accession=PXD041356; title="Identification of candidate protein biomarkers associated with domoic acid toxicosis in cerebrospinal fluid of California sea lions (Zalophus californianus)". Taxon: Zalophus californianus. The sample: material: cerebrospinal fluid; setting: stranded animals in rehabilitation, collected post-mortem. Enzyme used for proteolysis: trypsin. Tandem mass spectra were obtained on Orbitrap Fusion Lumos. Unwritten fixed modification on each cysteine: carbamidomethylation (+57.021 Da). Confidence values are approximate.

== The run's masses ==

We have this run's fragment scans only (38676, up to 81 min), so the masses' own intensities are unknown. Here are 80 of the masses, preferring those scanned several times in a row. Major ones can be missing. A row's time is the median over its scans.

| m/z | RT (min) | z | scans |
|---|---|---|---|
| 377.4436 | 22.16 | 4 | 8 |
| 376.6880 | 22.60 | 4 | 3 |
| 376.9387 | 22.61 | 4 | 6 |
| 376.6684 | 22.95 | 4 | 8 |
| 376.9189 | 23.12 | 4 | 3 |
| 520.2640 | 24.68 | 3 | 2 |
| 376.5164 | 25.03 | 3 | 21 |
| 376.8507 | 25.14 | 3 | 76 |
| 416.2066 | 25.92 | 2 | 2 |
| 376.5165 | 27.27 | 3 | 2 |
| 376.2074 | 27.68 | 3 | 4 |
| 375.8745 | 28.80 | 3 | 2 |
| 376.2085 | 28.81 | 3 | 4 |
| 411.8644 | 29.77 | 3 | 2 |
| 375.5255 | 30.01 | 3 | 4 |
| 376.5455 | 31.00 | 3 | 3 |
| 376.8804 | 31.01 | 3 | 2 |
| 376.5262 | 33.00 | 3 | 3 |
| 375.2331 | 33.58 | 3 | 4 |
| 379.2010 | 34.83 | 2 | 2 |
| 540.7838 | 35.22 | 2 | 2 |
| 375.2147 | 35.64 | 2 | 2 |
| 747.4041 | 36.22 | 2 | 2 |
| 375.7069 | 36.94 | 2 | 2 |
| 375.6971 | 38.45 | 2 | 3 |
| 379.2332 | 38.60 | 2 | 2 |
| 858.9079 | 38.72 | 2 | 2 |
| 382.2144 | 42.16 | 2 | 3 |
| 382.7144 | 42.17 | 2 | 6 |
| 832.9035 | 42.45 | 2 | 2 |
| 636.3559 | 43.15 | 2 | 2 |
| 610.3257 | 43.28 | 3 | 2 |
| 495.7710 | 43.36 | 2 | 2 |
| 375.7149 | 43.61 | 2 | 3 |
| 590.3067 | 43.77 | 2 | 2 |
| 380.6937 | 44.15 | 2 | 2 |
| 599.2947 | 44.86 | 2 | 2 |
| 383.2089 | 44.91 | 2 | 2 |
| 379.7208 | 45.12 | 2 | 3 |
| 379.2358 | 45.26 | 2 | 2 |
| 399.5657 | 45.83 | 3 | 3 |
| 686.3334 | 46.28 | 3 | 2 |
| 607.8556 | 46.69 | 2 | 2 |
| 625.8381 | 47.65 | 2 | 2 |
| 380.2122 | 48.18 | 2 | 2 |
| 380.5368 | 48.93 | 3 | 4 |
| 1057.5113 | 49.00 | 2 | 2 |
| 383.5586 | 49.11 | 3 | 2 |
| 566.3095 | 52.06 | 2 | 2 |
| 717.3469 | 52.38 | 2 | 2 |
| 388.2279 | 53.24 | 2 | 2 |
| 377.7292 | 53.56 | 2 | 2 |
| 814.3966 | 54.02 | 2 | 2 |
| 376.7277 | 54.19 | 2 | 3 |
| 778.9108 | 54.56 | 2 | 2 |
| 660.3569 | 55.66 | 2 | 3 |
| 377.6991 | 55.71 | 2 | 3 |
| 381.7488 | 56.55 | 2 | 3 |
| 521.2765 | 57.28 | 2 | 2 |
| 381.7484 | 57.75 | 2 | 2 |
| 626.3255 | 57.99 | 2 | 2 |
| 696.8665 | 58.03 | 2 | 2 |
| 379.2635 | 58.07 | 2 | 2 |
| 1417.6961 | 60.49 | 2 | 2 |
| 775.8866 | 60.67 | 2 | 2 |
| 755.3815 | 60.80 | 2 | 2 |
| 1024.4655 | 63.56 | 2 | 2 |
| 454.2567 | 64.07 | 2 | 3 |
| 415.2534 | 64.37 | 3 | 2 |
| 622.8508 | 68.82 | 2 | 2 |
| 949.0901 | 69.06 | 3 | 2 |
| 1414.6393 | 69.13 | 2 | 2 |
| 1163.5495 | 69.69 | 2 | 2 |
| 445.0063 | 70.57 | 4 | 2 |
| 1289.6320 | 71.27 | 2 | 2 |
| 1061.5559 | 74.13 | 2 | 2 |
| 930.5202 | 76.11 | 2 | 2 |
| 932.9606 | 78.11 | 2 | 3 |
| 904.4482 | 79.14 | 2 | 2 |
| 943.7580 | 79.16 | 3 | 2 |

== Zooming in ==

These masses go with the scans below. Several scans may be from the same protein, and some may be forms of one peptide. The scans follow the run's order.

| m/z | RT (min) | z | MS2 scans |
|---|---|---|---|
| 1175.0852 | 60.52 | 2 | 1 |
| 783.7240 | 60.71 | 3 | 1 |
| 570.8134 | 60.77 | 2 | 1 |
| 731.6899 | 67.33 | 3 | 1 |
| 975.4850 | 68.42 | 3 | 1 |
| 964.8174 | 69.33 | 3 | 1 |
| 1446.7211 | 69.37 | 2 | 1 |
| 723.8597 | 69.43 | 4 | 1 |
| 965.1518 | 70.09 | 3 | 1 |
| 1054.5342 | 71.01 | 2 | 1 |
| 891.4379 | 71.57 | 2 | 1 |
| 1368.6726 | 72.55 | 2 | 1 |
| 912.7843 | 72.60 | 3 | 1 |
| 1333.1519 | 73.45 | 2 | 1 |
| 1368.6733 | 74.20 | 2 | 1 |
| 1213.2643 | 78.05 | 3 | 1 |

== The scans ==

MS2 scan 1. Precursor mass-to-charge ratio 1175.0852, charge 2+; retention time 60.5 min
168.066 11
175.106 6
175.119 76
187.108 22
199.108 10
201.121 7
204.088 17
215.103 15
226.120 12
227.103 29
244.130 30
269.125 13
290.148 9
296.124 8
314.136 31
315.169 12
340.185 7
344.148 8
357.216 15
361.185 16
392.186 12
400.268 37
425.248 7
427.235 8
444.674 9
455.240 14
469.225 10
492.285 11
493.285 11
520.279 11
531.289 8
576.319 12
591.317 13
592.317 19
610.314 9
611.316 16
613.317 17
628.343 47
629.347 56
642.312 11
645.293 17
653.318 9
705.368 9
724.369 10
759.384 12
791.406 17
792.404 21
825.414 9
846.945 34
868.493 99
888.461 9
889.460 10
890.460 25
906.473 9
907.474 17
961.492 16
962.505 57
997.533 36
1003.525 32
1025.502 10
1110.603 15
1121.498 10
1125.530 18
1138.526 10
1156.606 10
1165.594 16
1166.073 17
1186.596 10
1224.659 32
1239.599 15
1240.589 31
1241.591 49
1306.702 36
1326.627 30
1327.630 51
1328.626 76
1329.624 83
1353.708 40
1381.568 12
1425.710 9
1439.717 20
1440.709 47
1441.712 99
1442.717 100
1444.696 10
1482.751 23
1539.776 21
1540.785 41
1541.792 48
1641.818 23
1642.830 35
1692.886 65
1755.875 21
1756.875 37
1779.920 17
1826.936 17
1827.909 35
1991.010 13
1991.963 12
Peptide call: DVEPESPLEENLEPELEPKR
Posterior probability: 0.99
Could also be: none close
Protein: Apolipoprotein E (APOE, Q7M2U7)
Fragment ions: 175.119 = y1; 187.108 = a2; 215.103 = b2; 296.124 = internal PES-H2O; 314.136 = internal PES; 340.185 = internal PLE; 344.148 = b3; 400.268 = y3; 653.318 = internal PESPLE; 846.945 = y14++; 868.493 = y7; 890.460 = y15++; 997.533 = y8; 1166.073 = prec-H2O++; 1224.659 = y10; 1353.708 = y11; 1482.751 = y12; 1692.886 = y14; 1779.920 = y15

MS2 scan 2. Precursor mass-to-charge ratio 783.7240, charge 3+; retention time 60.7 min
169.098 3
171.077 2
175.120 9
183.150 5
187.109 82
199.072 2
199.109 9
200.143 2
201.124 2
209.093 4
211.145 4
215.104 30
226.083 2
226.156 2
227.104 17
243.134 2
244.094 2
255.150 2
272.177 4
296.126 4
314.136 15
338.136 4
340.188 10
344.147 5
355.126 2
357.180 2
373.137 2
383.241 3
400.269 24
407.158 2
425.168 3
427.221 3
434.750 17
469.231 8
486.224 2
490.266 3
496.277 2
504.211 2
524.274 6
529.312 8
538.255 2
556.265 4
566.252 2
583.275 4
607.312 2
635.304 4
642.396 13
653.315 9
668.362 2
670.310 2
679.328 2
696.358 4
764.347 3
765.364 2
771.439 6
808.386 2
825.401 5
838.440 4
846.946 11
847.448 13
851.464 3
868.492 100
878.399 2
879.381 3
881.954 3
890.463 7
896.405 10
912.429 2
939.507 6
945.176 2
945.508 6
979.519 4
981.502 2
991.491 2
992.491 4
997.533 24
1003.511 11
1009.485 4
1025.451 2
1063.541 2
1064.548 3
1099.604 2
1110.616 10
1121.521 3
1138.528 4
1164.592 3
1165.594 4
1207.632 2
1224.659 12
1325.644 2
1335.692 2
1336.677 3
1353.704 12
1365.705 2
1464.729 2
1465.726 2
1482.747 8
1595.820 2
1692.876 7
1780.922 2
Same neutral mass as scan 1, at another charge and at about the same time. Shared peaks include scan 1's y7, y8, y10, y11, y12, y14, y14++ and y15++.
Peptide call: DVEPESPLEENLEPELEPKR
Posterior probability: 0.99
Could also be: none close
Protein: Apolipoprotein E (APOE, Q7M2U7)
Fragment ions: 175.120 = y1; 183.150 = internal PL-CO; 187.109 = a2; 199.109 = internal EP-CO; 209.093 = internal EP-H2O; 211.145 = internal PL; 215.104 = b2; 226.083 = internal EN-H2O; 226.156 = internal PK; 227.104 = internal EP; 243.134 = internal LE; 244.094 = internal EN; 296.126 = internal PES-H2O; 314.136 = internal PES; 340.188 = internal PLE; 344.147 = b3; 355.126 = internal EEN-H2O; 357.180 = internal ENL; 373.137 = internal EEN; 383.241 = y3-NH3; 400.269 = y3; 427.221 = internal ESPL; 434.750 = y7++; 469.231 = internal PLEE; 486.224 = internal LEEN; 490.266 = y8-H2O++; 524.274 = internal PESPL; 529.312 = y4; 583.275 = internal PLEEN; 642.396 = y5; 653.315 = internal PESPLE; 696.358 = internal PLEENL; 771.439 = y6; 838.440 = y14-NH3++; 846.946 = y14++; 847.448 = y14++ M+1; 851.464 = y7-NH3; 868.492 = y7; 881.954 = y15-NH3++; 890.463 = y15++; 979.519 = y8-H2O; 997.533 = y8; 1003.511 = y17++; 1110.616 = y9; 1207.632 = y10-NH3; 1224.659 = y10; 1335.692 = y11-H2O; 1336.677 = y11-NH3; 1353.704 = y11; 1464.729 = y12-H2O; 1465.726 = y12-NH3; 1482.747 = y12; 1595.820 = y13; 1692.876 = y14

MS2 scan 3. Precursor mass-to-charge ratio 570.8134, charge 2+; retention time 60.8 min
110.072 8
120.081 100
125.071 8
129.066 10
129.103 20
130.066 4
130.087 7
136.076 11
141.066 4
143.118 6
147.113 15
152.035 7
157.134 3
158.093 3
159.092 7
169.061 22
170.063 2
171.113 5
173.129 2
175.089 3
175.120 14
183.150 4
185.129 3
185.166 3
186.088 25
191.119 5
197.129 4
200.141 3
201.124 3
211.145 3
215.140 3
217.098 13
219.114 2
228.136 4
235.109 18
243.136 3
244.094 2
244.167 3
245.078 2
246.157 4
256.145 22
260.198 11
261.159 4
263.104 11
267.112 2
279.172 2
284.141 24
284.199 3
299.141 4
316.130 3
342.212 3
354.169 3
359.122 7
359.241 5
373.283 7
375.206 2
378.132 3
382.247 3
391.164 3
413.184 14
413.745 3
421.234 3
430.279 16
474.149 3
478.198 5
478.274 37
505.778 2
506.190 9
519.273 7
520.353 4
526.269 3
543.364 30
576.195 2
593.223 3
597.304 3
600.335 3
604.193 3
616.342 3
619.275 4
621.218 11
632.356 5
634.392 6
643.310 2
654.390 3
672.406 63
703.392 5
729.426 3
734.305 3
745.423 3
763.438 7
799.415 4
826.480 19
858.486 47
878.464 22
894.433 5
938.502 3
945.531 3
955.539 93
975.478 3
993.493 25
Peptide call: GQPWELALAR
Posterior probability: 0.99
Could also be: none close
Protein: Apolipoprotein E (APOE, Q7M2U7)
Fragment ions: 158.093 = a2; 159.092 = immonium W; 169.061 = b2-NH3; 170.063 = b2-NH3 M+1; 175.120 = y1; 186.088 = b2; 246.157 = y2; 342.212 = y3-NH3; 359.241 = y3; 413.184 = internal PWE; 421.234 = y7-NH3++; 430.279 = y4; 478.274 = y8++; 526.269 = internal PWEL; 543.364 = y5; 597.304 = internal PWELA; 654.390 = y6-H2O; 672.406 = y6; 858.486 = y7; 955.539 = y8

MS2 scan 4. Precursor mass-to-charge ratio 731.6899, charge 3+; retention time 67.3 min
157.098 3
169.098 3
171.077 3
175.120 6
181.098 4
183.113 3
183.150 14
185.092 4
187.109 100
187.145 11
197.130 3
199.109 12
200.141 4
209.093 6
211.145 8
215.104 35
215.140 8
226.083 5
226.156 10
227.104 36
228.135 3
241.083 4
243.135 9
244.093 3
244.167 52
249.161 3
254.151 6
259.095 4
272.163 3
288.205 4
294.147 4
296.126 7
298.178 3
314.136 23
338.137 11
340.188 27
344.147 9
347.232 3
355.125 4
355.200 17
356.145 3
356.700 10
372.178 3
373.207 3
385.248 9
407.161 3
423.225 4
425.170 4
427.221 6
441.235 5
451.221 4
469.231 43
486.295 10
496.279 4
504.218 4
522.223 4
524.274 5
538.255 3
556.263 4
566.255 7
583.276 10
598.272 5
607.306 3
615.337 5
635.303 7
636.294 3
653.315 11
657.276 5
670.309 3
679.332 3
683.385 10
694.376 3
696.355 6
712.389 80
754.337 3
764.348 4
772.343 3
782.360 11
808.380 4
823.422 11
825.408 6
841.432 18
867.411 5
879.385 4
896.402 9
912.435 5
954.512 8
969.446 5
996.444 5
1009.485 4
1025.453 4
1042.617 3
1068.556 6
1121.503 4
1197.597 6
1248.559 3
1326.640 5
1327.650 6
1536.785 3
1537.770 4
Against scan 2, this peptide measures about 156.10 Da lighter. The peaks in common include scan 2's b2 and b3. Shifted by that mass: scan 2's y3 to 244.167 (y2 here), y4 to 373.207 (y3 here), y5 to 486.295 (y4 here), y6 to 615.337 (y5 here), y7 to 712.389 (y6 here).
Peptide call: DVEPESPLEENLEPELEPK
Posterior probability: 0.99
Could also be: none close
Protein: Apolipoprotein E (APOE, Q7M2U7)
Fragment ions: 157.098 = internal SP-CO; 183.150 = internal PL-CO; 185.092 = internal SP; 187.109 = y3++; 199.109 = internal EP-CO; 200.141 = internal NL-CO; 209.093 = internal EP-H2O; 211.145 = internal PL; 215.104 = b2; 215.140 = internal LE-CO; 226.083 = internal EN-H2O; 226.156 = y2-H2O; 227.104 = internal EP; 228.135 = internal NL; 241.083 = internal EE-H2O; 243.135 = internal LE; 244.093 = internal EN; 244.167 = y2; 259.095 = internal EE; 296.126 = internal PES-H2O; 298.178 = internal SPL; 314.136 = internal PES; 338.137 = internal EPE-H2O; 340.188 = internal PLE; 344.147 = b3; 355.200 = y3-H2O; 356.145 = internal EPE; 356.700 = y6++; 372.178 = internal LEE; 373.207 = y3; 427.221 = internal ESPL; 469.231 = internal PLEE; 486.295 = y4; 524.274 = internal PESPL; 583.276 = internal PLEEN; 615.337 = y5; 653.315 = internal PESPLE; 657.276 = b6; 694.376 = y6-H2O; 696.355 = internal PLEENL; 712.389 = y6; 754.337 = b7; 823.422 = y7-H2O; 841.432 = y7; 867.411 = b8; 954.512 = y8; 996.444 = b9; 1068.556 = y9; 1197.597 = y10; 1326.640 = y11; 1327.650 = y11 M+1; 1536.785 = y13

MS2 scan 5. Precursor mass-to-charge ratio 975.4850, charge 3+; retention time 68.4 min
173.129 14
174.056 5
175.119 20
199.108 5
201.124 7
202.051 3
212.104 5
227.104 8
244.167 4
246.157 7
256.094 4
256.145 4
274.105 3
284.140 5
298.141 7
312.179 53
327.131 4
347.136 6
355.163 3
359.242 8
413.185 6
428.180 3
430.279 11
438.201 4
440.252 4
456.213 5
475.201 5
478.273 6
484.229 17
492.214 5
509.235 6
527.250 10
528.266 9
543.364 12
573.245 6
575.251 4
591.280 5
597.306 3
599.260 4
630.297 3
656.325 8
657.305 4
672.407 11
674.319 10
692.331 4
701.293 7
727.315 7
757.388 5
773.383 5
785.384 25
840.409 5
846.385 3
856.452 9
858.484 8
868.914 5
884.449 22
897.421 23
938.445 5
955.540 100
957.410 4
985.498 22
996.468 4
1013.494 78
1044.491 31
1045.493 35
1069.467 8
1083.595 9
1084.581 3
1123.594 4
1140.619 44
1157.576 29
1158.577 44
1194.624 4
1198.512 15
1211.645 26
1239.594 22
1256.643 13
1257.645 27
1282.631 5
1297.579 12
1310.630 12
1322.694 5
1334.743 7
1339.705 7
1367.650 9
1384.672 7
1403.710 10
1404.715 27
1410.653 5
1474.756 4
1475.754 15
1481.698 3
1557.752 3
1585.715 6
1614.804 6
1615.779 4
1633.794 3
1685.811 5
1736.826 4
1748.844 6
Relative to scan 3, this peptide measures about 1783.82 Da heavier. The peaks in common include scan 3's y2, y3, y4, y5, y6, y7, y8 and y8++.
Peptide call: RELEQEVEPEAGW(+31.99)QAGQPWELALAR
Posterior probability: 0.90
Could also be: none close
Protein: Apolipoprotein E (APOE, Q7M2U7)
Fragment ions: 175.119 = y1; 199.108 = internal EP-CO; 227.104 = internal EP; 246.157 = y2; 256.145 = internal PW-CO; 284.140 = internal PW; 298.141 = internal PEA; 347.136 = internal W(+31.99)Q; 355.163 = internal PEAG; 359.242 = y3; 413.185 = internal PWE; 430.279 = y4; 478.273 = y8++; 543.364 = y5; 597.306 = internal PWELA; 672.407 = y6; 701.293 = internal PEAGW(+31.99)Q; 757.388 = a6; 785.384 = b6; 856.452 = a7; 858.484 = y7; 884.449 = b7; 955.540 = y8; 985.498 = a8; 996.468 = b8-NH3; 1013.494 = b8; 1083.595 = y9; 1123.594 = y10-NH3; 1140.619 = y10; 1194.624 = y11-NH3; 1211.645 = y11; 1239.594 = b10; 1282.631 = a11; 1310.630 = b11; 1322.694 = y12-NH3; 1339.705 = y12; 1367.650 = b12; 1384.672 = y24++; 1585.715 = b13; 1614.804 = y14

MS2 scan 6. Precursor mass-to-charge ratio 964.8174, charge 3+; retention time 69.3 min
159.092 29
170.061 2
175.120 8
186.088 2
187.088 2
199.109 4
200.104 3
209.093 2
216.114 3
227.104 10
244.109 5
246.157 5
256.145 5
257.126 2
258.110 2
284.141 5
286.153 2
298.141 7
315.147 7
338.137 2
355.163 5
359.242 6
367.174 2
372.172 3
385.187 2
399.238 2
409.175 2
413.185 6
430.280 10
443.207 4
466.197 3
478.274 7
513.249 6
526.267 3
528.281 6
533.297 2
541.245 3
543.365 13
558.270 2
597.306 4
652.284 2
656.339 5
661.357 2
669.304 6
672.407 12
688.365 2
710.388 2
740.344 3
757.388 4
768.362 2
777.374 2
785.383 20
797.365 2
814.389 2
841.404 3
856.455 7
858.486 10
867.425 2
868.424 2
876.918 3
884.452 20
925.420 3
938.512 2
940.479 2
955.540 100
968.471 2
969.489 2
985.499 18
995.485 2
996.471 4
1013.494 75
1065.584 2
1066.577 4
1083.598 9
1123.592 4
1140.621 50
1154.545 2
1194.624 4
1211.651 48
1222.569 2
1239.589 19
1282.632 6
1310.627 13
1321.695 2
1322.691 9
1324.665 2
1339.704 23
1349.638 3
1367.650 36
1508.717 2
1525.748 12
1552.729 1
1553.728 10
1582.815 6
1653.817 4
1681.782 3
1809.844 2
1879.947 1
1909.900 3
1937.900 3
Against scan 5, this peptide measures about 32.00 Da lighter. The peaks in common include scan 5's y5, y6, y7, y8, y8++, y9, y10 and y11. Moved by the same mass: that scan's b13 to 1553.728, y14 to 1582.815.
Peptide call: RELEQEVEPEAGWQAGQPWELALAR
Posterior probability: 0.99
Could also be: none close
Protein: Apolipoprotein E (APOE, Q7M2U7)
Fragment ions: 159.092 = immonium W; 175.120 = y1; 186.088 = internal GQ; 199.109 = internal EP-CO; 200.104 = internal QA; 209.093 = internal EP-H2O; 216.114 = internal GW-CO; 227.104 = internal EP; 244.109 = internal GW; 246.157 = y2; 256.145 = internal PW-CO; 257.126 = internal QAG; 258.110 = internal EQ; 284.141 = internal PW; 286.153 = b2; 298.141 = internal PEA; 315.147 = internal WQ; 355.163 = internal PEAG; 359.242 = y3; 385.187 = internal QAGQ; 399.238 = b3; 413.185 = internal PWE; 430.280 = y4; 443.207 = internal AGWQ; 478.274 = y8++; 526.267 = internal PWEL; 528.281 = b4; 533.297 = y9-H2O++; 541.245 = internal QPWE; 543.365 = y5; 597.306 = internal PWELA; 656.339 = b5; 661.357 = y12-H2O++; 669.304 = internal PEAGWQ; 672.407 = y6; 710.388 = internal PWELAL; 757.388 = a6; 768.362 = b6-NH3; 777.374 = b13++; 785.383 = b6; 841.404 = b14++; 856.455 = a7; 858.486 = y7; 867.425 = b7-NH3; 876.918 = b15++; 884.452 = b7; 938.512 = y8-NH3; 940.479 = y17++; 955.540 = y8; 985.499 = a8; 995.485 = b8-H2O; 996.471 = b8-NH3; 1013.494 = b8; 1065.584 = y9-H2O; 1066.577 = y9-NH3; 1083.598 = y9; 1123.592 = y10-NH3; 1140.621 = y10; 1194.624 = y11-NH3; 1211.651 = y11; 1222.569 = b10-NH3; 1239.589 = b10; 1282.632 = a11; 1310.627 = b11; 1321.695 = y12-H2O; 1322.691 = y12-NH3; 1349.638 = b12-H2O; 1367.650 = b12; 1553.728 = b13; 1582.815 = y14; 1681.782 = b14; 1809.844 = b16; 1879.947 = y17; 1909.900 = a17; 1937.900 = b17

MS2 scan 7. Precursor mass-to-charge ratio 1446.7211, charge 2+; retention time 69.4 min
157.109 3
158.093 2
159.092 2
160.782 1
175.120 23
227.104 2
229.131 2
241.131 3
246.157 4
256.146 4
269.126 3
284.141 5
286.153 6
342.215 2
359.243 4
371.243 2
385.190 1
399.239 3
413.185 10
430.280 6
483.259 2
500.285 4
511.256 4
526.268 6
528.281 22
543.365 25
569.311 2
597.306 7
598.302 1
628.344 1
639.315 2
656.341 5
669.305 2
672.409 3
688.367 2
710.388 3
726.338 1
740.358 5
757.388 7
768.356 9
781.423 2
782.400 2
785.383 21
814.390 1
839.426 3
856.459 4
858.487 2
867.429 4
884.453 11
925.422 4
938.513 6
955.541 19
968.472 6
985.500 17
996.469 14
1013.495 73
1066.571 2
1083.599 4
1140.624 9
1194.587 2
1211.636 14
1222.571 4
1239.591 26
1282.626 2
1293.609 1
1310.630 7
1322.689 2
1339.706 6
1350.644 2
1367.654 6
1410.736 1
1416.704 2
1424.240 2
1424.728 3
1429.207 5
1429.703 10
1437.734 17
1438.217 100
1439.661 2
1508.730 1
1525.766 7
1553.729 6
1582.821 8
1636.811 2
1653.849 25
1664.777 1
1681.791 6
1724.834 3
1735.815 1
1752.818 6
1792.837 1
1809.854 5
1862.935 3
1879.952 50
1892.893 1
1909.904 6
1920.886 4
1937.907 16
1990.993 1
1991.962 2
The same neutral mass as scan 6, in a different charge state and at about the same time. Shared peaks include that scan's y5, y6, y7, y8, y9, y10, y14 and y17.
Peptide call: RELEQEVEPEAGWQAGQPWELALAR
Posterior probability: 0.99
Could also be: none close
Protein: Apolipoprotein E (APOE, Q7M2U7)
Fragment ions: 157.109 = y1-H2O; 158.093 = y1-NH3; 159.092 = immonium W; 175.120 = y1; 227.104 = internal EP; 229.131 = y2-NH3; 246.157 = y2; 256.146 = internal PW-CO; 269.126 = b2-NH3; 284.141 = internal PW; 286.153 = b2; 342.215 = y3-NH3; 359.243 = y3; 371.243 = a3; 399.239 = b3; 413.185 = internal PWE; 430.280 = y4; 500.285 = a4; 511.256 = b4-NH3; 526.268 = internal PWEL; 528.281 = b4; 543.365 = y5; 597.306 = internal PWELA; 628.344 = a5; 639.315 = b5-NH3; 656.341 = b5; 669.305 = internal PEAGWQ; 672.409 = y6; 710.388 = internal PWELAL; 757.388 = a6; 768.356 = b6-NH3; 785.383 = b6; 856.459 = a7; 858.487 = y7; 867.429 = b7-NH3; 884.453 = b7; 938.513 = y8-NH3; 955.541 = y8; 985.500 = a8; 996.469 = b8-NH3; 1013.495 = b8; 1066.571 = y9-NH3; 1083.599 = y9; 1140.624 = y10; 1222.571 = b10-NH3; 1239.591 = b10; 1282.626 = a11; 1293.609 = b11-NH3; 1310.630 = b11; 1322.689 = y12-NH3; 1367.654 = b12; 1438.217 = prec-NH3++; 1553.729 = b13; 1582.821 = y14; 1653.849 = y15; 1664.777 = b14-NH3; 1681.791 = b14; 1724.834 = a15; 1735.815 = b15-NH3; 1752.818 = b15; 1792.837 = b16-NH3; 1809.854 = b16; 1862.935 = y17-NH3; 1879.952 = y17; 1909.904 = a17; 1920.886 = b17-NH3; 1937.907 = b17; 1990.993 = y18-H2O; 1991.962 = y18-NH3

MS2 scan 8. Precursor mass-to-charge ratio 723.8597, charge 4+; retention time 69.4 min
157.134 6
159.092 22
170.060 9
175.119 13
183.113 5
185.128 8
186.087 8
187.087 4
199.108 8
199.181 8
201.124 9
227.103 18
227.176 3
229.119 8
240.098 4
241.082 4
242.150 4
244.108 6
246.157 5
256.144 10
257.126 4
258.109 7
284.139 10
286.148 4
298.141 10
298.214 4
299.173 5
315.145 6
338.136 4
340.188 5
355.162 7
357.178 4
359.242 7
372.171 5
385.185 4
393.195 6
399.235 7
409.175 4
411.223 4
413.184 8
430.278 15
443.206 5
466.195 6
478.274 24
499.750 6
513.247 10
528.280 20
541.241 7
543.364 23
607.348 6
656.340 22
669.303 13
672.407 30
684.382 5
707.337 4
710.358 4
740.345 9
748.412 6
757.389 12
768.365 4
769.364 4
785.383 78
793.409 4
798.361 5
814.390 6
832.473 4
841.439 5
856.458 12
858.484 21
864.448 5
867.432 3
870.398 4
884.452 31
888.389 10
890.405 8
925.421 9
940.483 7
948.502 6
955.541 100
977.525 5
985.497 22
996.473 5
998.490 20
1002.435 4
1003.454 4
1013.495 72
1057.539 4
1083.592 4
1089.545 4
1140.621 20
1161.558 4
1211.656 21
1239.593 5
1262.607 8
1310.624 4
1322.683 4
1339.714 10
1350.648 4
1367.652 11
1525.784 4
Same neutral mass as scan 7, in a different charge state and at about the same time. Recurring here: that scan's y3, y4, y5, y6, y7, y8, y9 and y10.
Peptide call: RELEQEVEPEAGWQAGQPWELALAR
Posterior probability: 0.90
Could also be: none close
Protein: Apolipoprotein E (APOE, Q7M2U7)
Fragment ions: 157.134 = internal LA-CO; 159.092 = immonium W; 175.119 = y1; 185.128 = internal LA; 186.087 = internal GQ; 199.108 = internal EP-CO; 201.124 = internal EV-CO; 227.103 = internal EP; 229.119 = internal EV; 240.098 = internal EQ-H2O; 244.108 = internal GW; 246.157 = y2; 256.144 = internal PW-CO; 257.126 = internal QAG; 258.109 = internal EQ; 284.139 = internal PW; 286.148 = b2; 298.141 = internal PEA; 298.214 = internal LAL; 315.145 = internal WQ; 355.162 = internal PEAG; 357.178 = internal QEV; 359.242 = y3; 372.171 = internal GWQ; 385.185 = internal QAGQ; 393.195 = b6++; 399.235 = b3; 413.184 = internal PWE; 430.278 = y4; 443.206 = internal AGWQ; 478.274 = y8++; 528.280 = b4; 541.241 = internal QPWE; 543.364 = y5; 656.340 = b5; 669.303 = internal PEAGWQ; 672.407 = y6; 757.389 = a6; 768.365 = b6-NH3; 785.383 = b6; 856.458 = a7; 858.484 = y7; 867.432 = b7-NH3; 884.452 = b7; 940.483 = y17++; 955.541 = y8; 985.497 = a8; 996.473 = b8-NH3; 1013.495 = b8; 1083.592 = y9; 1140.621 = y10; 1211.656 = y11; 1239.593 = b10; 1310.624 = b11; 1322.683 = y12-NH3; 1339.714 = y12; 1350.648 = b24-H2O++; 1367.652 = b12; 1525.784 = y13

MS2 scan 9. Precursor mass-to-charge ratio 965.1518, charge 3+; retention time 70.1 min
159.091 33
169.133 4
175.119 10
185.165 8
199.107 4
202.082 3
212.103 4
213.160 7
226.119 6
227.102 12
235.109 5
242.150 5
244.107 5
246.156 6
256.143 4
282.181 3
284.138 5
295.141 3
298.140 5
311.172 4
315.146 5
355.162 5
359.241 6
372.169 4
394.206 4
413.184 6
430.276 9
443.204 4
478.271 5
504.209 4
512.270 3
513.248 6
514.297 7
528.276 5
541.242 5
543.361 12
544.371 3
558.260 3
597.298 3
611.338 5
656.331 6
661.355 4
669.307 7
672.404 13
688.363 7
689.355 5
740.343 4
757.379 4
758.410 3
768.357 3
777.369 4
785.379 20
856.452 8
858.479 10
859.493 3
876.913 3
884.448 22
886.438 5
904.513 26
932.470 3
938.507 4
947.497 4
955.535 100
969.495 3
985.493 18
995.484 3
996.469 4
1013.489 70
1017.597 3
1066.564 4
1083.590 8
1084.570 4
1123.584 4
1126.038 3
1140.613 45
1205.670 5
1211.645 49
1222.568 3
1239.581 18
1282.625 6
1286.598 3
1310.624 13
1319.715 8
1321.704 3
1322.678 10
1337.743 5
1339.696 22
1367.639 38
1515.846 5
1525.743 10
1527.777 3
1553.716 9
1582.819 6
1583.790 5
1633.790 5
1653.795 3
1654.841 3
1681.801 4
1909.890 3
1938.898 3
Peptide call: RELEQEVEPEAGWQAGQPWELALAR selected as M+1
Posterior probability: 0.99
Could also be: none close
Protein: Apolipoprotein E (APOE, Q7M2U7)
Fragment ions: 159.091 = immonium W; 175.119 = y1; 199.107 = internal EP-CO; 226.119 = internal QP; 227.102 = internal EP; 244.107 = internal GW; 246.156 = y2; 256.143 = internal PW-CO; 284.138 = internal PW; 298.140 = internal PEA; 315.146 = internal WQ; 355.162 = internal PEAG; 359.241 = y3; 372.169 = internal GWQ; 413.184 = internal PWE; 430.276 = y4; 443.204 = internal AGWQ; 478.271 = y8++; 528.276 = b4; 541.242 = internal QPWE; 543.361 = y5; 597.298 = internal PWELA; 656.331 = b5; 661.355 = y12-H2O++; 672.404 = y6; 757.379 = a6; 768.357 = b6-NH3; 777.369 = b13++; 785.379 = b6; 856.452 = a7; 858.479 = y7; 876.913 = b15++; 884.448 = b7; 938.507 = y8-NH3; 955.535 = y8; 985.493 = a8; 995.484 = b8-H2O; 996.469 = b8-NH3; 1013.489 = b8; 1066.564 = y9-NH3; 1083.590 = y9; 1123.584 = y10-NH3; 1140.613 = y10; 1211.645 = y11; 1222.568 = b10-NH3; 1239.581 = b10; 1282.625 = a11; 1310.624 = b11; 1321.704 = y12-H2O; 1322.678 = y12-NH3; 1339.696 = y12; 1367.639 = b12; 1553.716 = b13; 1582.819 = y14

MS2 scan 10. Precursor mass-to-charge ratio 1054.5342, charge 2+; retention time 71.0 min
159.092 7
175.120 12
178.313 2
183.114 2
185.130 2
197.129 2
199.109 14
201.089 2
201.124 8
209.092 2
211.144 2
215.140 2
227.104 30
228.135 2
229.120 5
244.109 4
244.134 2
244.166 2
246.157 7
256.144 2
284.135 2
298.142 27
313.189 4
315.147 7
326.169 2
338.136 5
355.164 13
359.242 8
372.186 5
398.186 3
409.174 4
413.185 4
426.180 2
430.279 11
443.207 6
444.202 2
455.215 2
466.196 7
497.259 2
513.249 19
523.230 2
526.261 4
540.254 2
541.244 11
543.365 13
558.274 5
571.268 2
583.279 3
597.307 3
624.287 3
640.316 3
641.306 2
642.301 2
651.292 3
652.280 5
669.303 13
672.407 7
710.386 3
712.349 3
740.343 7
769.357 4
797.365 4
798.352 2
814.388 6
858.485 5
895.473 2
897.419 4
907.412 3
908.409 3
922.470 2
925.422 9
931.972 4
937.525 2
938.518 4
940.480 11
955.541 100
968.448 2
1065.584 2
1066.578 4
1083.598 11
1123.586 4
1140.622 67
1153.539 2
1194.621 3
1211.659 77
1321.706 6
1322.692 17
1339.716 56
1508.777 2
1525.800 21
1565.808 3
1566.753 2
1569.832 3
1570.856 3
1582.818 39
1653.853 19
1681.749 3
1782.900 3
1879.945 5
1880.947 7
Relative to scan 8, the neutral mass is about 784.36 Da lighter. Recurring here: scan 8's y7, y8, y9, y10, y11, y12, y13 and y17++.
Peptide call: VEPEAGWQAGQPWELALAR
Posterior probability: 0.99
Could also be: none close
Protein: Apolipoprotein E (APOE, Q7M2U7)
Fragment ions: 159.092 = immonium W; 175.120 = y1; 185.130 = internal LA; 199.109 = internal EP-CO; 201.089 = internal EA; 201.124 = a2; 209.092 = internal EP-H2O; 227.104 = internal EP; 229.120 = b2; 244.109 = internal GW; 246.157 = y2; 298.142 = internal PEA; 315.147 = internal WQ; 326.169 = b3; 355.164 = internal PEAG; 359.242 = y3; 413.185 = internal PWE; 430.279 = y4; 443.207 = internal AGWQ; 455.215 = b4; 541.244 = internal QPWE; 543.365 = y5; 583.279 = b6; 597.307 = internal PWELA; 669.303 = internal PEAGWQ; 672.407 = y6; 710.386 = internal PWELAL; 769.357 = b7; 858.485 = y7; 897.419 = b8; 931.972 = y17-NH3++; 937.525 = y8-H2O; 938.518 = y8-NH3; 940.480 = y17++; 955.541 = y8; 968.448 = b9; 1065.584 = y9-H2O; 1066.578 = y9-NH3; 1083.598 = y9; 1123.586 = y10-NH3; 1140.622 = y10; 1153.539 = b11; 1194.621 = y11-NH3; 1211.659 = y11; 1321.706 = y12-H2O; 1322.692 = y12-NH3; 1339.716 = y12; 1508.777 = y13-NH3; 1525.800 = y13; 1565.808 = y14-NH3; 1582.818 = y14; 1653.853 = y15; 1782.900 = y16; 1879.945 = y17; 1880.947 = y17 M+1

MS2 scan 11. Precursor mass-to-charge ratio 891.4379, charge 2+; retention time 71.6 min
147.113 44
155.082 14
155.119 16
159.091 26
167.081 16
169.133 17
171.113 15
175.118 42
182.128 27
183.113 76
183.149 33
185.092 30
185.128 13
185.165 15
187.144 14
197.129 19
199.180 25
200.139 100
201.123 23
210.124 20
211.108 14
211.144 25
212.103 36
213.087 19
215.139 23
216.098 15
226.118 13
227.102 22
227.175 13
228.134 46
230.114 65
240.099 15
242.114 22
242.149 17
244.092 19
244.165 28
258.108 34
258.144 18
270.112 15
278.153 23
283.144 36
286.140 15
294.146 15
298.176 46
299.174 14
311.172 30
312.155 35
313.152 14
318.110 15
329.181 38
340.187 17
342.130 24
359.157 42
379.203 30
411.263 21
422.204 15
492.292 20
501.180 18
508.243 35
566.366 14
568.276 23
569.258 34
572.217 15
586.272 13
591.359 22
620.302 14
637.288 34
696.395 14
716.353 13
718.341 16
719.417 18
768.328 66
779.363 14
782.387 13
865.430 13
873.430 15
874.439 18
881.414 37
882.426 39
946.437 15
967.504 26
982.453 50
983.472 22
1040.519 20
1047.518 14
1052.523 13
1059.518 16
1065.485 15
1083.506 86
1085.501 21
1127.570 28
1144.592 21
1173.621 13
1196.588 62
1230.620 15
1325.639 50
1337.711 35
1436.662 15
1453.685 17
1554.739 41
Peptide call: QVTQELTTLMEETMK
Posterior probability: 0.99
Could also be: none close
Protein: Apolipoprotein E (APOE, Q7M2U7)
Fragment ions: 147.113 = y1; 183.113 = internal VT-H2O; 187.144 = internal LT-CO; 197.129 = internal LT-H2O; 200.139 = a2; 201.123 = internal VT; 210.124 = b2-H2O; 211.108 = b2-NH3; 212.103 = internal TQ-H2O; 215.139 = internal LT; 228.134 = b2; 230.114 = internal TQ; 240.099 = internal QE-H2O; 258.108 = internal QE; 278.153 = y2; 311.172 = b3-H2O; 312.155 = b3-NH3; 329.181 = b3; 359.157 = internal TQE; 379.203 = y3; 508.243 = y4; 568.276 = b5-H2O; 569.258 = b5-NH3; 637.288 = y5; 718.341 = y12-H2O++; 768.328 = y6; 881.414 = y7; 882.426 = prec-H2O++; 982.453 = y8; 1065.485 = y9-H2O; 1083.506 = y9; 1127.570 = b10-H2O; 1196.588 = y10; 1325.639 = y11; 1436.662 = y12-NH3; 1453.685 = y12; 1554.739 = y13

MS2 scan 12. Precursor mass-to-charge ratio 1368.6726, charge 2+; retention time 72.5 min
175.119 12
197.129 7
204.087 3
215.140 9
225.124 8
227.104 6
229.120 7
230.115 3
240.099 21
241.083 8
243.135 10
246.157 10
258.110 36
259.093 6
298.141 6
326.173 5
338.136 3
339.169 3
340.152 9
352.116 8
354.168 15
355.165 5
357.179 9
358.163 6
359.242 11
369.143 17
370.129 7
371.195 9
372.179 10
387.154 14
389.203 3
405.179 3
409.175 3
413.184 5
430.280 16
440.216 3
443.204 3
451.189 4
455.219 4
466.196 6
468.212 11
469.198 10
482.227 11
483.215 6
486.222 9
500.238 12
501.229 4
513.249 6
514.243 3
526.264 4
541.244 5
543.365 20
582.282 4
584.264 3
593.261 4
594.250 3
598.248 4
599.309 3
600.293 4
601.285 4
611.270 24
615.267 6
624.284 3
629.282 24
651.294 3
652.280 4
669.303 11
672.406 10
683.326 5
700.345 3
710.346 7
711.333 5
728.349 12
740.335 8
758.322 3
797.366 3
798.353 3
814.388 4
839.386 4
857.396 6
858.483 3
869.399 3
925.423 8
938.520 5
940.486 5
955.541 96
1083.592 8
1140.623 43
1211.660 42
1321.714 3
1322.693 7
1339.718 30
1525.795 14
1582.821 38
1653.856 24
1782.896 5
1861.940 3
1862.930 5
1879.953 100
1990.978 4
Against scan 8, this peptide measures about 156.08 Da lighter. Shared peaks include scan 8's y7, y8, y9, y10, y11, y12, y13 and y17++. Shifted by that mass: scan 8's b8 to 857.396 (b7 here).
Peptide call: ELEQEVEPEAGWQAGQPWELALAR
Posterior probability: 0.99
Could also be: none close
Protein: Apolipoprotein E (APOE, Q7M2U7)
Fragment ions: 175.119 = y1; 215.140 = a2; 225.124 = b2-H2O; 227.104 = internal EP; 229.120 = internal EV; 230.115 = internal EQ-CO; 240.099 = internal EQ-H2O; 243.135 = b2; 246.157 = y2; 258.110 = internal EQ; 298.141 = internal PEA; 326.173 = internal VEP; 339.169 = internal QEV-H2O; 340.152 = internal EVE-H2O; 354.168 = b3-H2O; 355.165 = internal PEAG; 357.179 = internal QEV; 358.163 = internal EVE; 359.242 = y3; 369.143 = internal EQE-H2O; 371.195 = internal LEQ; 372.179 = b3; 387.154 = internal EQE; 413.184 = internal PWE; 430.280 = y4; 443.204 = internal AGWQ; 455.219 = internal EVEP; 482.227 = b4-H2O; 483.215 = b4-NH3; 486.222 = internal EQEV; 500.238 = b4; 541.244 = internal QPWE; 543.365 = y5; 601.285 = a5; 611.270 = b5-H2O; 629.282 = b5; 669.303 = internal PEAGWQ; 672.406 = y6; 710.346 = b6-H2O; 728.349 = b6; 839.386 = b7-H2O; 857.396 = b7; 858.483 = y7; 938.520 = y8-NH3; 940.486 = y17++; 955.541 = y8; 1083.592 = y9; 1140.623 = y10; 1211.660 = y11; 1321.714 = y12-H2O; 1322.693 = y12-NH3; 1339.718 = y12; 1525.795 = y13; 1582.821 = y14; 1653.856 = y15; 1782.896 = y16; 1861.940 = y17-H2O; 1862.930 = y17-NH3; 1879.953 = y17; 1990.978 = y18-H2O

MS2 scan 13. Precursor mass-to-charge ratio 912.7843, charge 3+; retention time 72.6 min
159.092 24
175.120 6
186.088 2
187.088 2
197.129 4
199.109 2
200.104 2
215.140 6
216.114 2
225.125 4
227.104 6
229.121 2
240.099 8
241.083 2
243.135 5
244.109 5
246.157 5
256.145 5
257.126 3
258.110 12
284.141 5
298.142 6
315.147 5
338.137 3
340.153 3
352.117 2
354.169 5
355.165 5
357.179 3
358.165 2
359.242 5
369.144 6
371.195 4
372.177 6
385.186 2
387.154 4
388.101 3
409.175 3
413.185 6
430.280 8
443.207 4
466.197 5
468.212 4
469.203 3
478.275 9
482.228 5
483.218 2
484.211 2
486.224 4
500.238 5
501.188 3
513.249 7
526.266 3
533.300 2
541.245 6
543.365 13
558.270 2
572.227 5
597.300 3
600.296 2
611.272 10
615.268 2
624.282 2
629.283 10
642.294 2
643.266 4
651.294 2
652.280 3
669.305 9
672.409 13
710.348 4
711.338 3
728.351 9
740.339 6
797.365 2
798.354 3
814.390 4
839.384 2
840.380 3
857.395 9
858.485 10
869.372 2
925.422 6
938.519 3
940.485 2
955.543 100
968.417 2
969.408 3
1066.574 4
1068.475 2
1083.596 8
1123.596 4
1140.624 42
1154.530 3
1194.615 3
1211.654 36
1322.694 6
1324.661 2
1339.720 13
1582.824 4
Same neutral mass as scan 12, in a different charge state and at about the same time. The peaks in common include scan 12's y7, y8, y9, y10, y11, y12, y14 and y17++.
Peptide call: ELEQEVEPEAGWQAGQPWELALAR
Posterior probability: 0.99
Could also be: none close
Protein: Apolipoprotein E (APOE, Q7M2U7)
Fragment ions: 159.092 = immonium W; 175.120 = y1; 186.088 = internal GQ; 199.109 = internal EP-CO; 200.104 = internal QA; 215.140 = a2; 216.114 = internal GW-CO; 225.125 = b2-H2O; 227.104 = internal EP; 229.121 = internal EV; 240.099 = internal EQ-H2O; 243.135 = b2; 244.109 = internal GW; 246.157 = y2; 256.145 = internal PW-CO; 257.126 = internal QAG; 258.110 = internal EQ; 284.141 = internal PW; 298.142 = internal PEA; 315.147 = internal WQ; 340.153 = internal EVE-H2O; 354.169 = b3-H2O; 355.165 = internal PEAG; 357.179 = internal QEV; 358.165 = internal EVE; 359.242 = y3; 369.144 = internal EQE-H2O; 371.195 = internal LEQ; 372.177 = b3; 385.186 = internal QAGQ; 387.154 = internal EQE; 413.185 = internal PWE; 430.280 = y4; 443.207 = internal AGWQ; 478.275 = y8++; 482.228 = b4-H2O; 486.224 = internal EQEV; 500.238 = b4; 526.266 = internal PWEL; 533.300 = y9-H2O++; 541.245 = internal QPWE; 543.365 = y5; 611.272 = b5-H2O; 629.283 = b5; 669.305 = internal PEAGWQ; 672.409 = y6; 728.351 = b6; 839.384 = b7-H2O; 840.380 = b7-H2O M+1; 857.395 = b7; 858.485 = y7; 938.519 = y8-NH3; 940.485 = y17++; 955.543 = y8; 1066.574 = y9-NH3; 1083.596 = y9; 1123.596 = y10-NH3; 1140.624 = y10; 1154.530 = b10; 1211.654 = y11; 1322.694 = y12-NH3; 1339.720 = y12; 1582.824 = y14

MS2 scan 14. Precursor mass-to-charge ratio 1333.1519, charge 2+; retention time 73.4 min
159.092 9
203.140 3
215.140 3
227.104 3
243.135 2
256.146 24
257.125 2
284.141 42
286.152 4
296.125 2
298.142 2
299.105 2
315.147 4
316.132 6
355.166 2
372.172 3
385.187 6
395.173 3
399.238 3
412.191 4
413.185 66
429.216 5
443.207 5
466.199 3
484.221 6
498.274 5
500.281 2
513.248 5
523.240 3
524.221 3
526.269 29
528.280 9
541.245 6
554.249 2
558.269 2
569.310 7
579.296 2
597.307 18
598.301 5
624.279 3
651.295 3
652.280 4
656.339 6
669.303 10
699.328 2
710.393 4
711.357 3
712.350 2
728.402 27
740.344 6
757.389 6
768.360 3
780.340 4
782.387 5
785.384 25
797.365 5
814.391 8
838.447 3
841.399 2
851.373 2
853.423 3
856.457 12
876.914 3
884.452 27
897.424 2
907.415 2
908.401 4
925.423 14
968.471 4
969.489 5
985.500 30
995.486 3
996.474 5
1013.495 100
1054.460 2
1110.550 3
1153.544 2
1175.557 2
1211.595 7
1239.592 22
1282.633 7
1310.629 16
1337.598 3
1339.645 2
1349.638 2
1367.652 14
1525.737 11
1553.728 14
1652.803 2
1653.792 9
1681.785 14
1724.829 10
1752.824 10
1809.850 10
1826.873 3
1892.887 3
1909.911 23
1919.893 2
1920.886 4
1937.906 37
Compared with scan 8, the neutral mass is about 227.12 Da lighter. The peaks in common include that scan's b4, b5, b6, b7, b8, b10, b11 and b12. Moved by the same mass: that scan's y9 to 856.457 (y7 here).
Peptide call: RELEQEVEPEAGWQAGQPWELAL
Posterior probability: 0.99
Could also be: none close
Protein: Apolipoprotein E (APOE, Q7M2U7)
Fragment ions: 159.092 = immonium W; 203.140 = y2; 215.140 = internal EL-CO; 227.104 = internal EP; 243.135 = internal EL; 256.146 = internal PW-CO; 257.125 = internal QAG; 284.141 = internal PW; 286.152 = b2; 298.142 = internal PEA; 315.147 = internal WQ; 316.132 = internal WE; 355.166 = internal PEAG; 385.187 = internal QAGQ; 395.173 = internal PWE-H2O; 399.238 = b3; 413.185 = internal PWE; 429.216 = internal WEL; 443.207 = internal AGWQ; 526.269 = internal PWEL; 528.280 = b4; 541.245 = internal QPWE; 597.307 = internal PWELA; 656.339 = b5; 669.303 = internal PEAGWQ; 710.393 = y6-H2O; 728.402 = y6; 757.389 = a6; 768.360 = b6-NH3; 785.384 = b6; 838.447 = y7-H2O; 841.399 = b14++; 856.457 = y7; 876.914 = b15++; 884.452 = b7; 985.500 = a8; 995.486 = b8-H2O; 996.474 = b8-NH3; 1013.495 = b8; 1110.550 = b9; 1211.595 = a10; 1239.592 = b10; 1282.633 = a11; 1310.629 = b11; 1349.638 = b12-H2O; 1367.652 = b12; 1525.737 = a13; 1553.728 = b13; 1652.803 = y15; 1653.792 = a14; 1681.785 = b14; 1724.829 = a15; 1752.824 = b15; 1809.850 = b16; 1909.911 = a17; 1919.893 = b17-H2O; 1920.886 = b17-NH3; 1937.906 = b17

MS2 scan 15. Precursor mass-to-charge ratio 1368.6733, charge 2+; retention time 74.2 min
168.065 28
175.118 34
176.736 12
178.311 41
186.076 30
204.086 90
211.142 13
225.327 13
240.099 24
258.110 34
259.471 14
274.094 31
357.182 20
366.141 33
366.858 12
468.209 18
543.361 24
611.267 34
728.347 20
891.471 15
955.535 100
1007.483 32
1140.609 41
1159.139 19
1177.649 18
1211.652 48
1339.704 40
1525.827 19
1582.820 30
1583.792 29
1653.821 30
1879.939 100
Same neutral mass as scan 13, at another charge, but 2 min later. Shared peaks include that scan's b6, y1, y5, y8, y10, y11, y12 and y14.
Peptide call: ELEQEVEPEAGWQAGQPWELALAR
Posterior probability: 0.90
Could also be: none close
Protein: Apolipoprotein E (APOE, Q7M2U7)
Fragment ions: 175.118 = y1; 240.099 = internal EQ-H2O; 258.110 = internal EQ; 543.361 = y5; 611.267 = b5-H2O; 728.347 = b6; 955.535 = y8; 1140.609 = y10; 1211.652 = y11; 1339.704 = y12; 1582.820 = y14; 1653.821 = y15; 1879.939 = y17

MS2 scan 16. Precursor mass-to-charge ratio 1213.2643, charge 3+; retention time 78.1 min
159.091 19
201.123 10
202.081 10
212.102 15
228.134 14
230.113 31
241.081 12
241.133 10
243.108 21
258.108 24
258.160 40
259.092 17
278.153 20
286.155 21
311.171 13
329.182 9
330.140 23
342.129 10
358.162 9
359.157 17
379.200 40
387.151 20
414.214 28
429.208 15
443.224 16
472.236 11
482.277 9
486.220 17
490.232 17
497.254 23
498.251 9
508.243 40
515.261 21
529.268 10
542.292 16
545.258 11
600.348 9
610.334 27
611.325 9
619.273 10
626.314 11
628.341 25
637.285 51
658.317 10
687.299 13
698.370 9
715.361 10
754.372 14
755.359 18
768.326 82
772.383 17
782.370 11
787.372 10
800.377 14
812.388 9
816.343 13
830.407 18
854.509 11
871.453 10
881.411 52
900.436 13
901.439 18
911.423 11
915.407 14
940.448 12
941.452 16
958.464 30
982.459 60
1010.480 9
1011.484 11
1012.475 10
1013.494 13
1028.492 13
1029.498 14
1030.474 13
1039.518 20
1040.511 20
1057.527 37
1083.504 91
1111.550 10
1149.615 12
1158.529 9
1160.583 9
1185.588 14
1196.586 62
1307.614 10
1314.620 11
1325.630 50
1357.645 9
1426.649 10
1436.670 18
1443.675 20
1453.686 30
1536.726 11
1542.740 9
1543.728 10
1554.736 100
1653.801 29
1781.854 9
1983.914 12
Compared with scan 11, this peptide measures about 1855.91 Da heavier. Recurring here: that scan's y6, y7, y8, y9, y10, y11, y12 and y13.
Peptide call: WVQTLSDQVQEEVLSNQVTQELTTLMEETMK
Posterior probability: 0.99
Could also be: none close
Protein: Apolipoprotein E (APOE, Q7M2U7)
Fragment ions: 159.091 = immonium W; 201.123 = internal LS; 202.081 = internal SN; 212.102 = internal QT-H2O; 228.134 = internal VQ; 230.113 = internal QT; 241.081 = internal EE-H2O; 243.108 = internal NQ; 258.108 = internal QE; 258.160 = a2; 259.092 = internal EE; 278.153 = y2; 286.155 = b2; 311.171 = internal VQT-H2O; 329.182 = internal VQT; 330.140 = internal SNQ; 358.162 = internal EEV; 359.157 = internal TQE; 379.200 = y3; 387.151 = internal QEE; 414.214 = b3; 429.208 = internal SNQV; 443.224 = internal LSNQ; 472.236 = internal TQEL; 486.220 = internal VQEE; 490.232 = y4-H2O; 497.254 = b4-H2O; 508.243 = y4; 515.261 = b4; 600.348 = a5; 610.334 = b5-H2O; 611.325 = b5-NH3; 619.273 = y5-H2O; 628.341 = b5; 637.285 = y5; 768.326 = y6; 812.388 = b7-H2O; 830.407 = b7; 881.411 = y7; 940.448 = b8-H2O; 958.464 = b8; 982.459 = y8; 1039.518 = b9-H2O; 1040.511 = b9-NH3; 1057.527 = b9; 1083.504 = y9; 1185.588 = b10; 1196.586 = y10; 1307.614 = y11-H2O; 1314.620 = b11; 1325.630 = y11; 1426.649 = b12-NH3; 1436.670 = y12-NH3; 1443.675 = b12; 1453.686 = y12; 1536.726 = y13-H2O; 1542.740 = b13; 1554.736 = y13; 1653.801 = y14; 1781.854 = y15

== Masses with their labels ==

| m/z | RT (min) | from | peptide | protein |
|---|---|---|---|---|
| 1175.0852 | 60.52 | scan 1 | DVEPESPLEENLEPELEPKR | APOE |
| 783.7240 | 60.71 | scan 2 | DVEPESPLEENLEPELEPKR | APOE |
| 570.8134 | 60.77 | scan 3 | GQPWELALAR | APOE |
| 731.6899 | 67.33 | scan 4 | DVEPESPLEENLEPELEPK | APOE |
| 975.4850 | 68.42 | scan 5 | RELEQEVEPEAGW(+31.99)QAGQPWELALAR | APOE |
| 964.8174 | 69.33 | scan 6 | RELEQEVEPEAGWQAGQPWELALAR | APOE |
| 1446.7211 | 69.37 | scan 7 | RELEQEVEPEAGWQAGQPWELALAR | APOE |
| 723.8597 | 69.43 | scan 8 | RELEQEVEPEAGWQAGQPWELALAR | APOE |
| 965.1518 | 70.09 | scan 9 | RELEQEVEPEAGWQAGQPWELALAR selected as M+1 | APOE |
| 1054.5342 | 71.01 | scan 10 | VEPEAGWQAGQPWELALAR | APOE |
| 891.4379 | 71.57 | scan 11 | QVTQELTTLMEETMK | APOE |
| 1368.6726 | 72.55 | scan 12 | ELEQEVEPEAGWQAGQPWELALAR | APOE |
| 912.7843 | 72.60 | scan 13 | ELEQEVEPEAGWQAGQPWELALAR | APOE |
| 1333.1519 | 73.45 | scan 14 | RELEQEVEPEAGWQAGQPWELAL | APOE |
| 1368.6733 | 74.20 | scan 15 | ELEQEVEPEAGWQAGQPWELALAR | APOE |
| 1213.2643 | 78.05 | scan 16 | WVQTLSDQVQEEVLSNQVTQELTTLMEETMK | APOE |

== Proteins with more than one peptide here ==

- Scans 1, 2, 3, 4, 5, 6, 7, 8, 9, 10, 11, 12, 13, 14, 15 and 16: 9 peptides of Apolipoprotein E (APOE, Q7M2U7). These scans cover residues 19-62 and 69-99 of its 329 residues.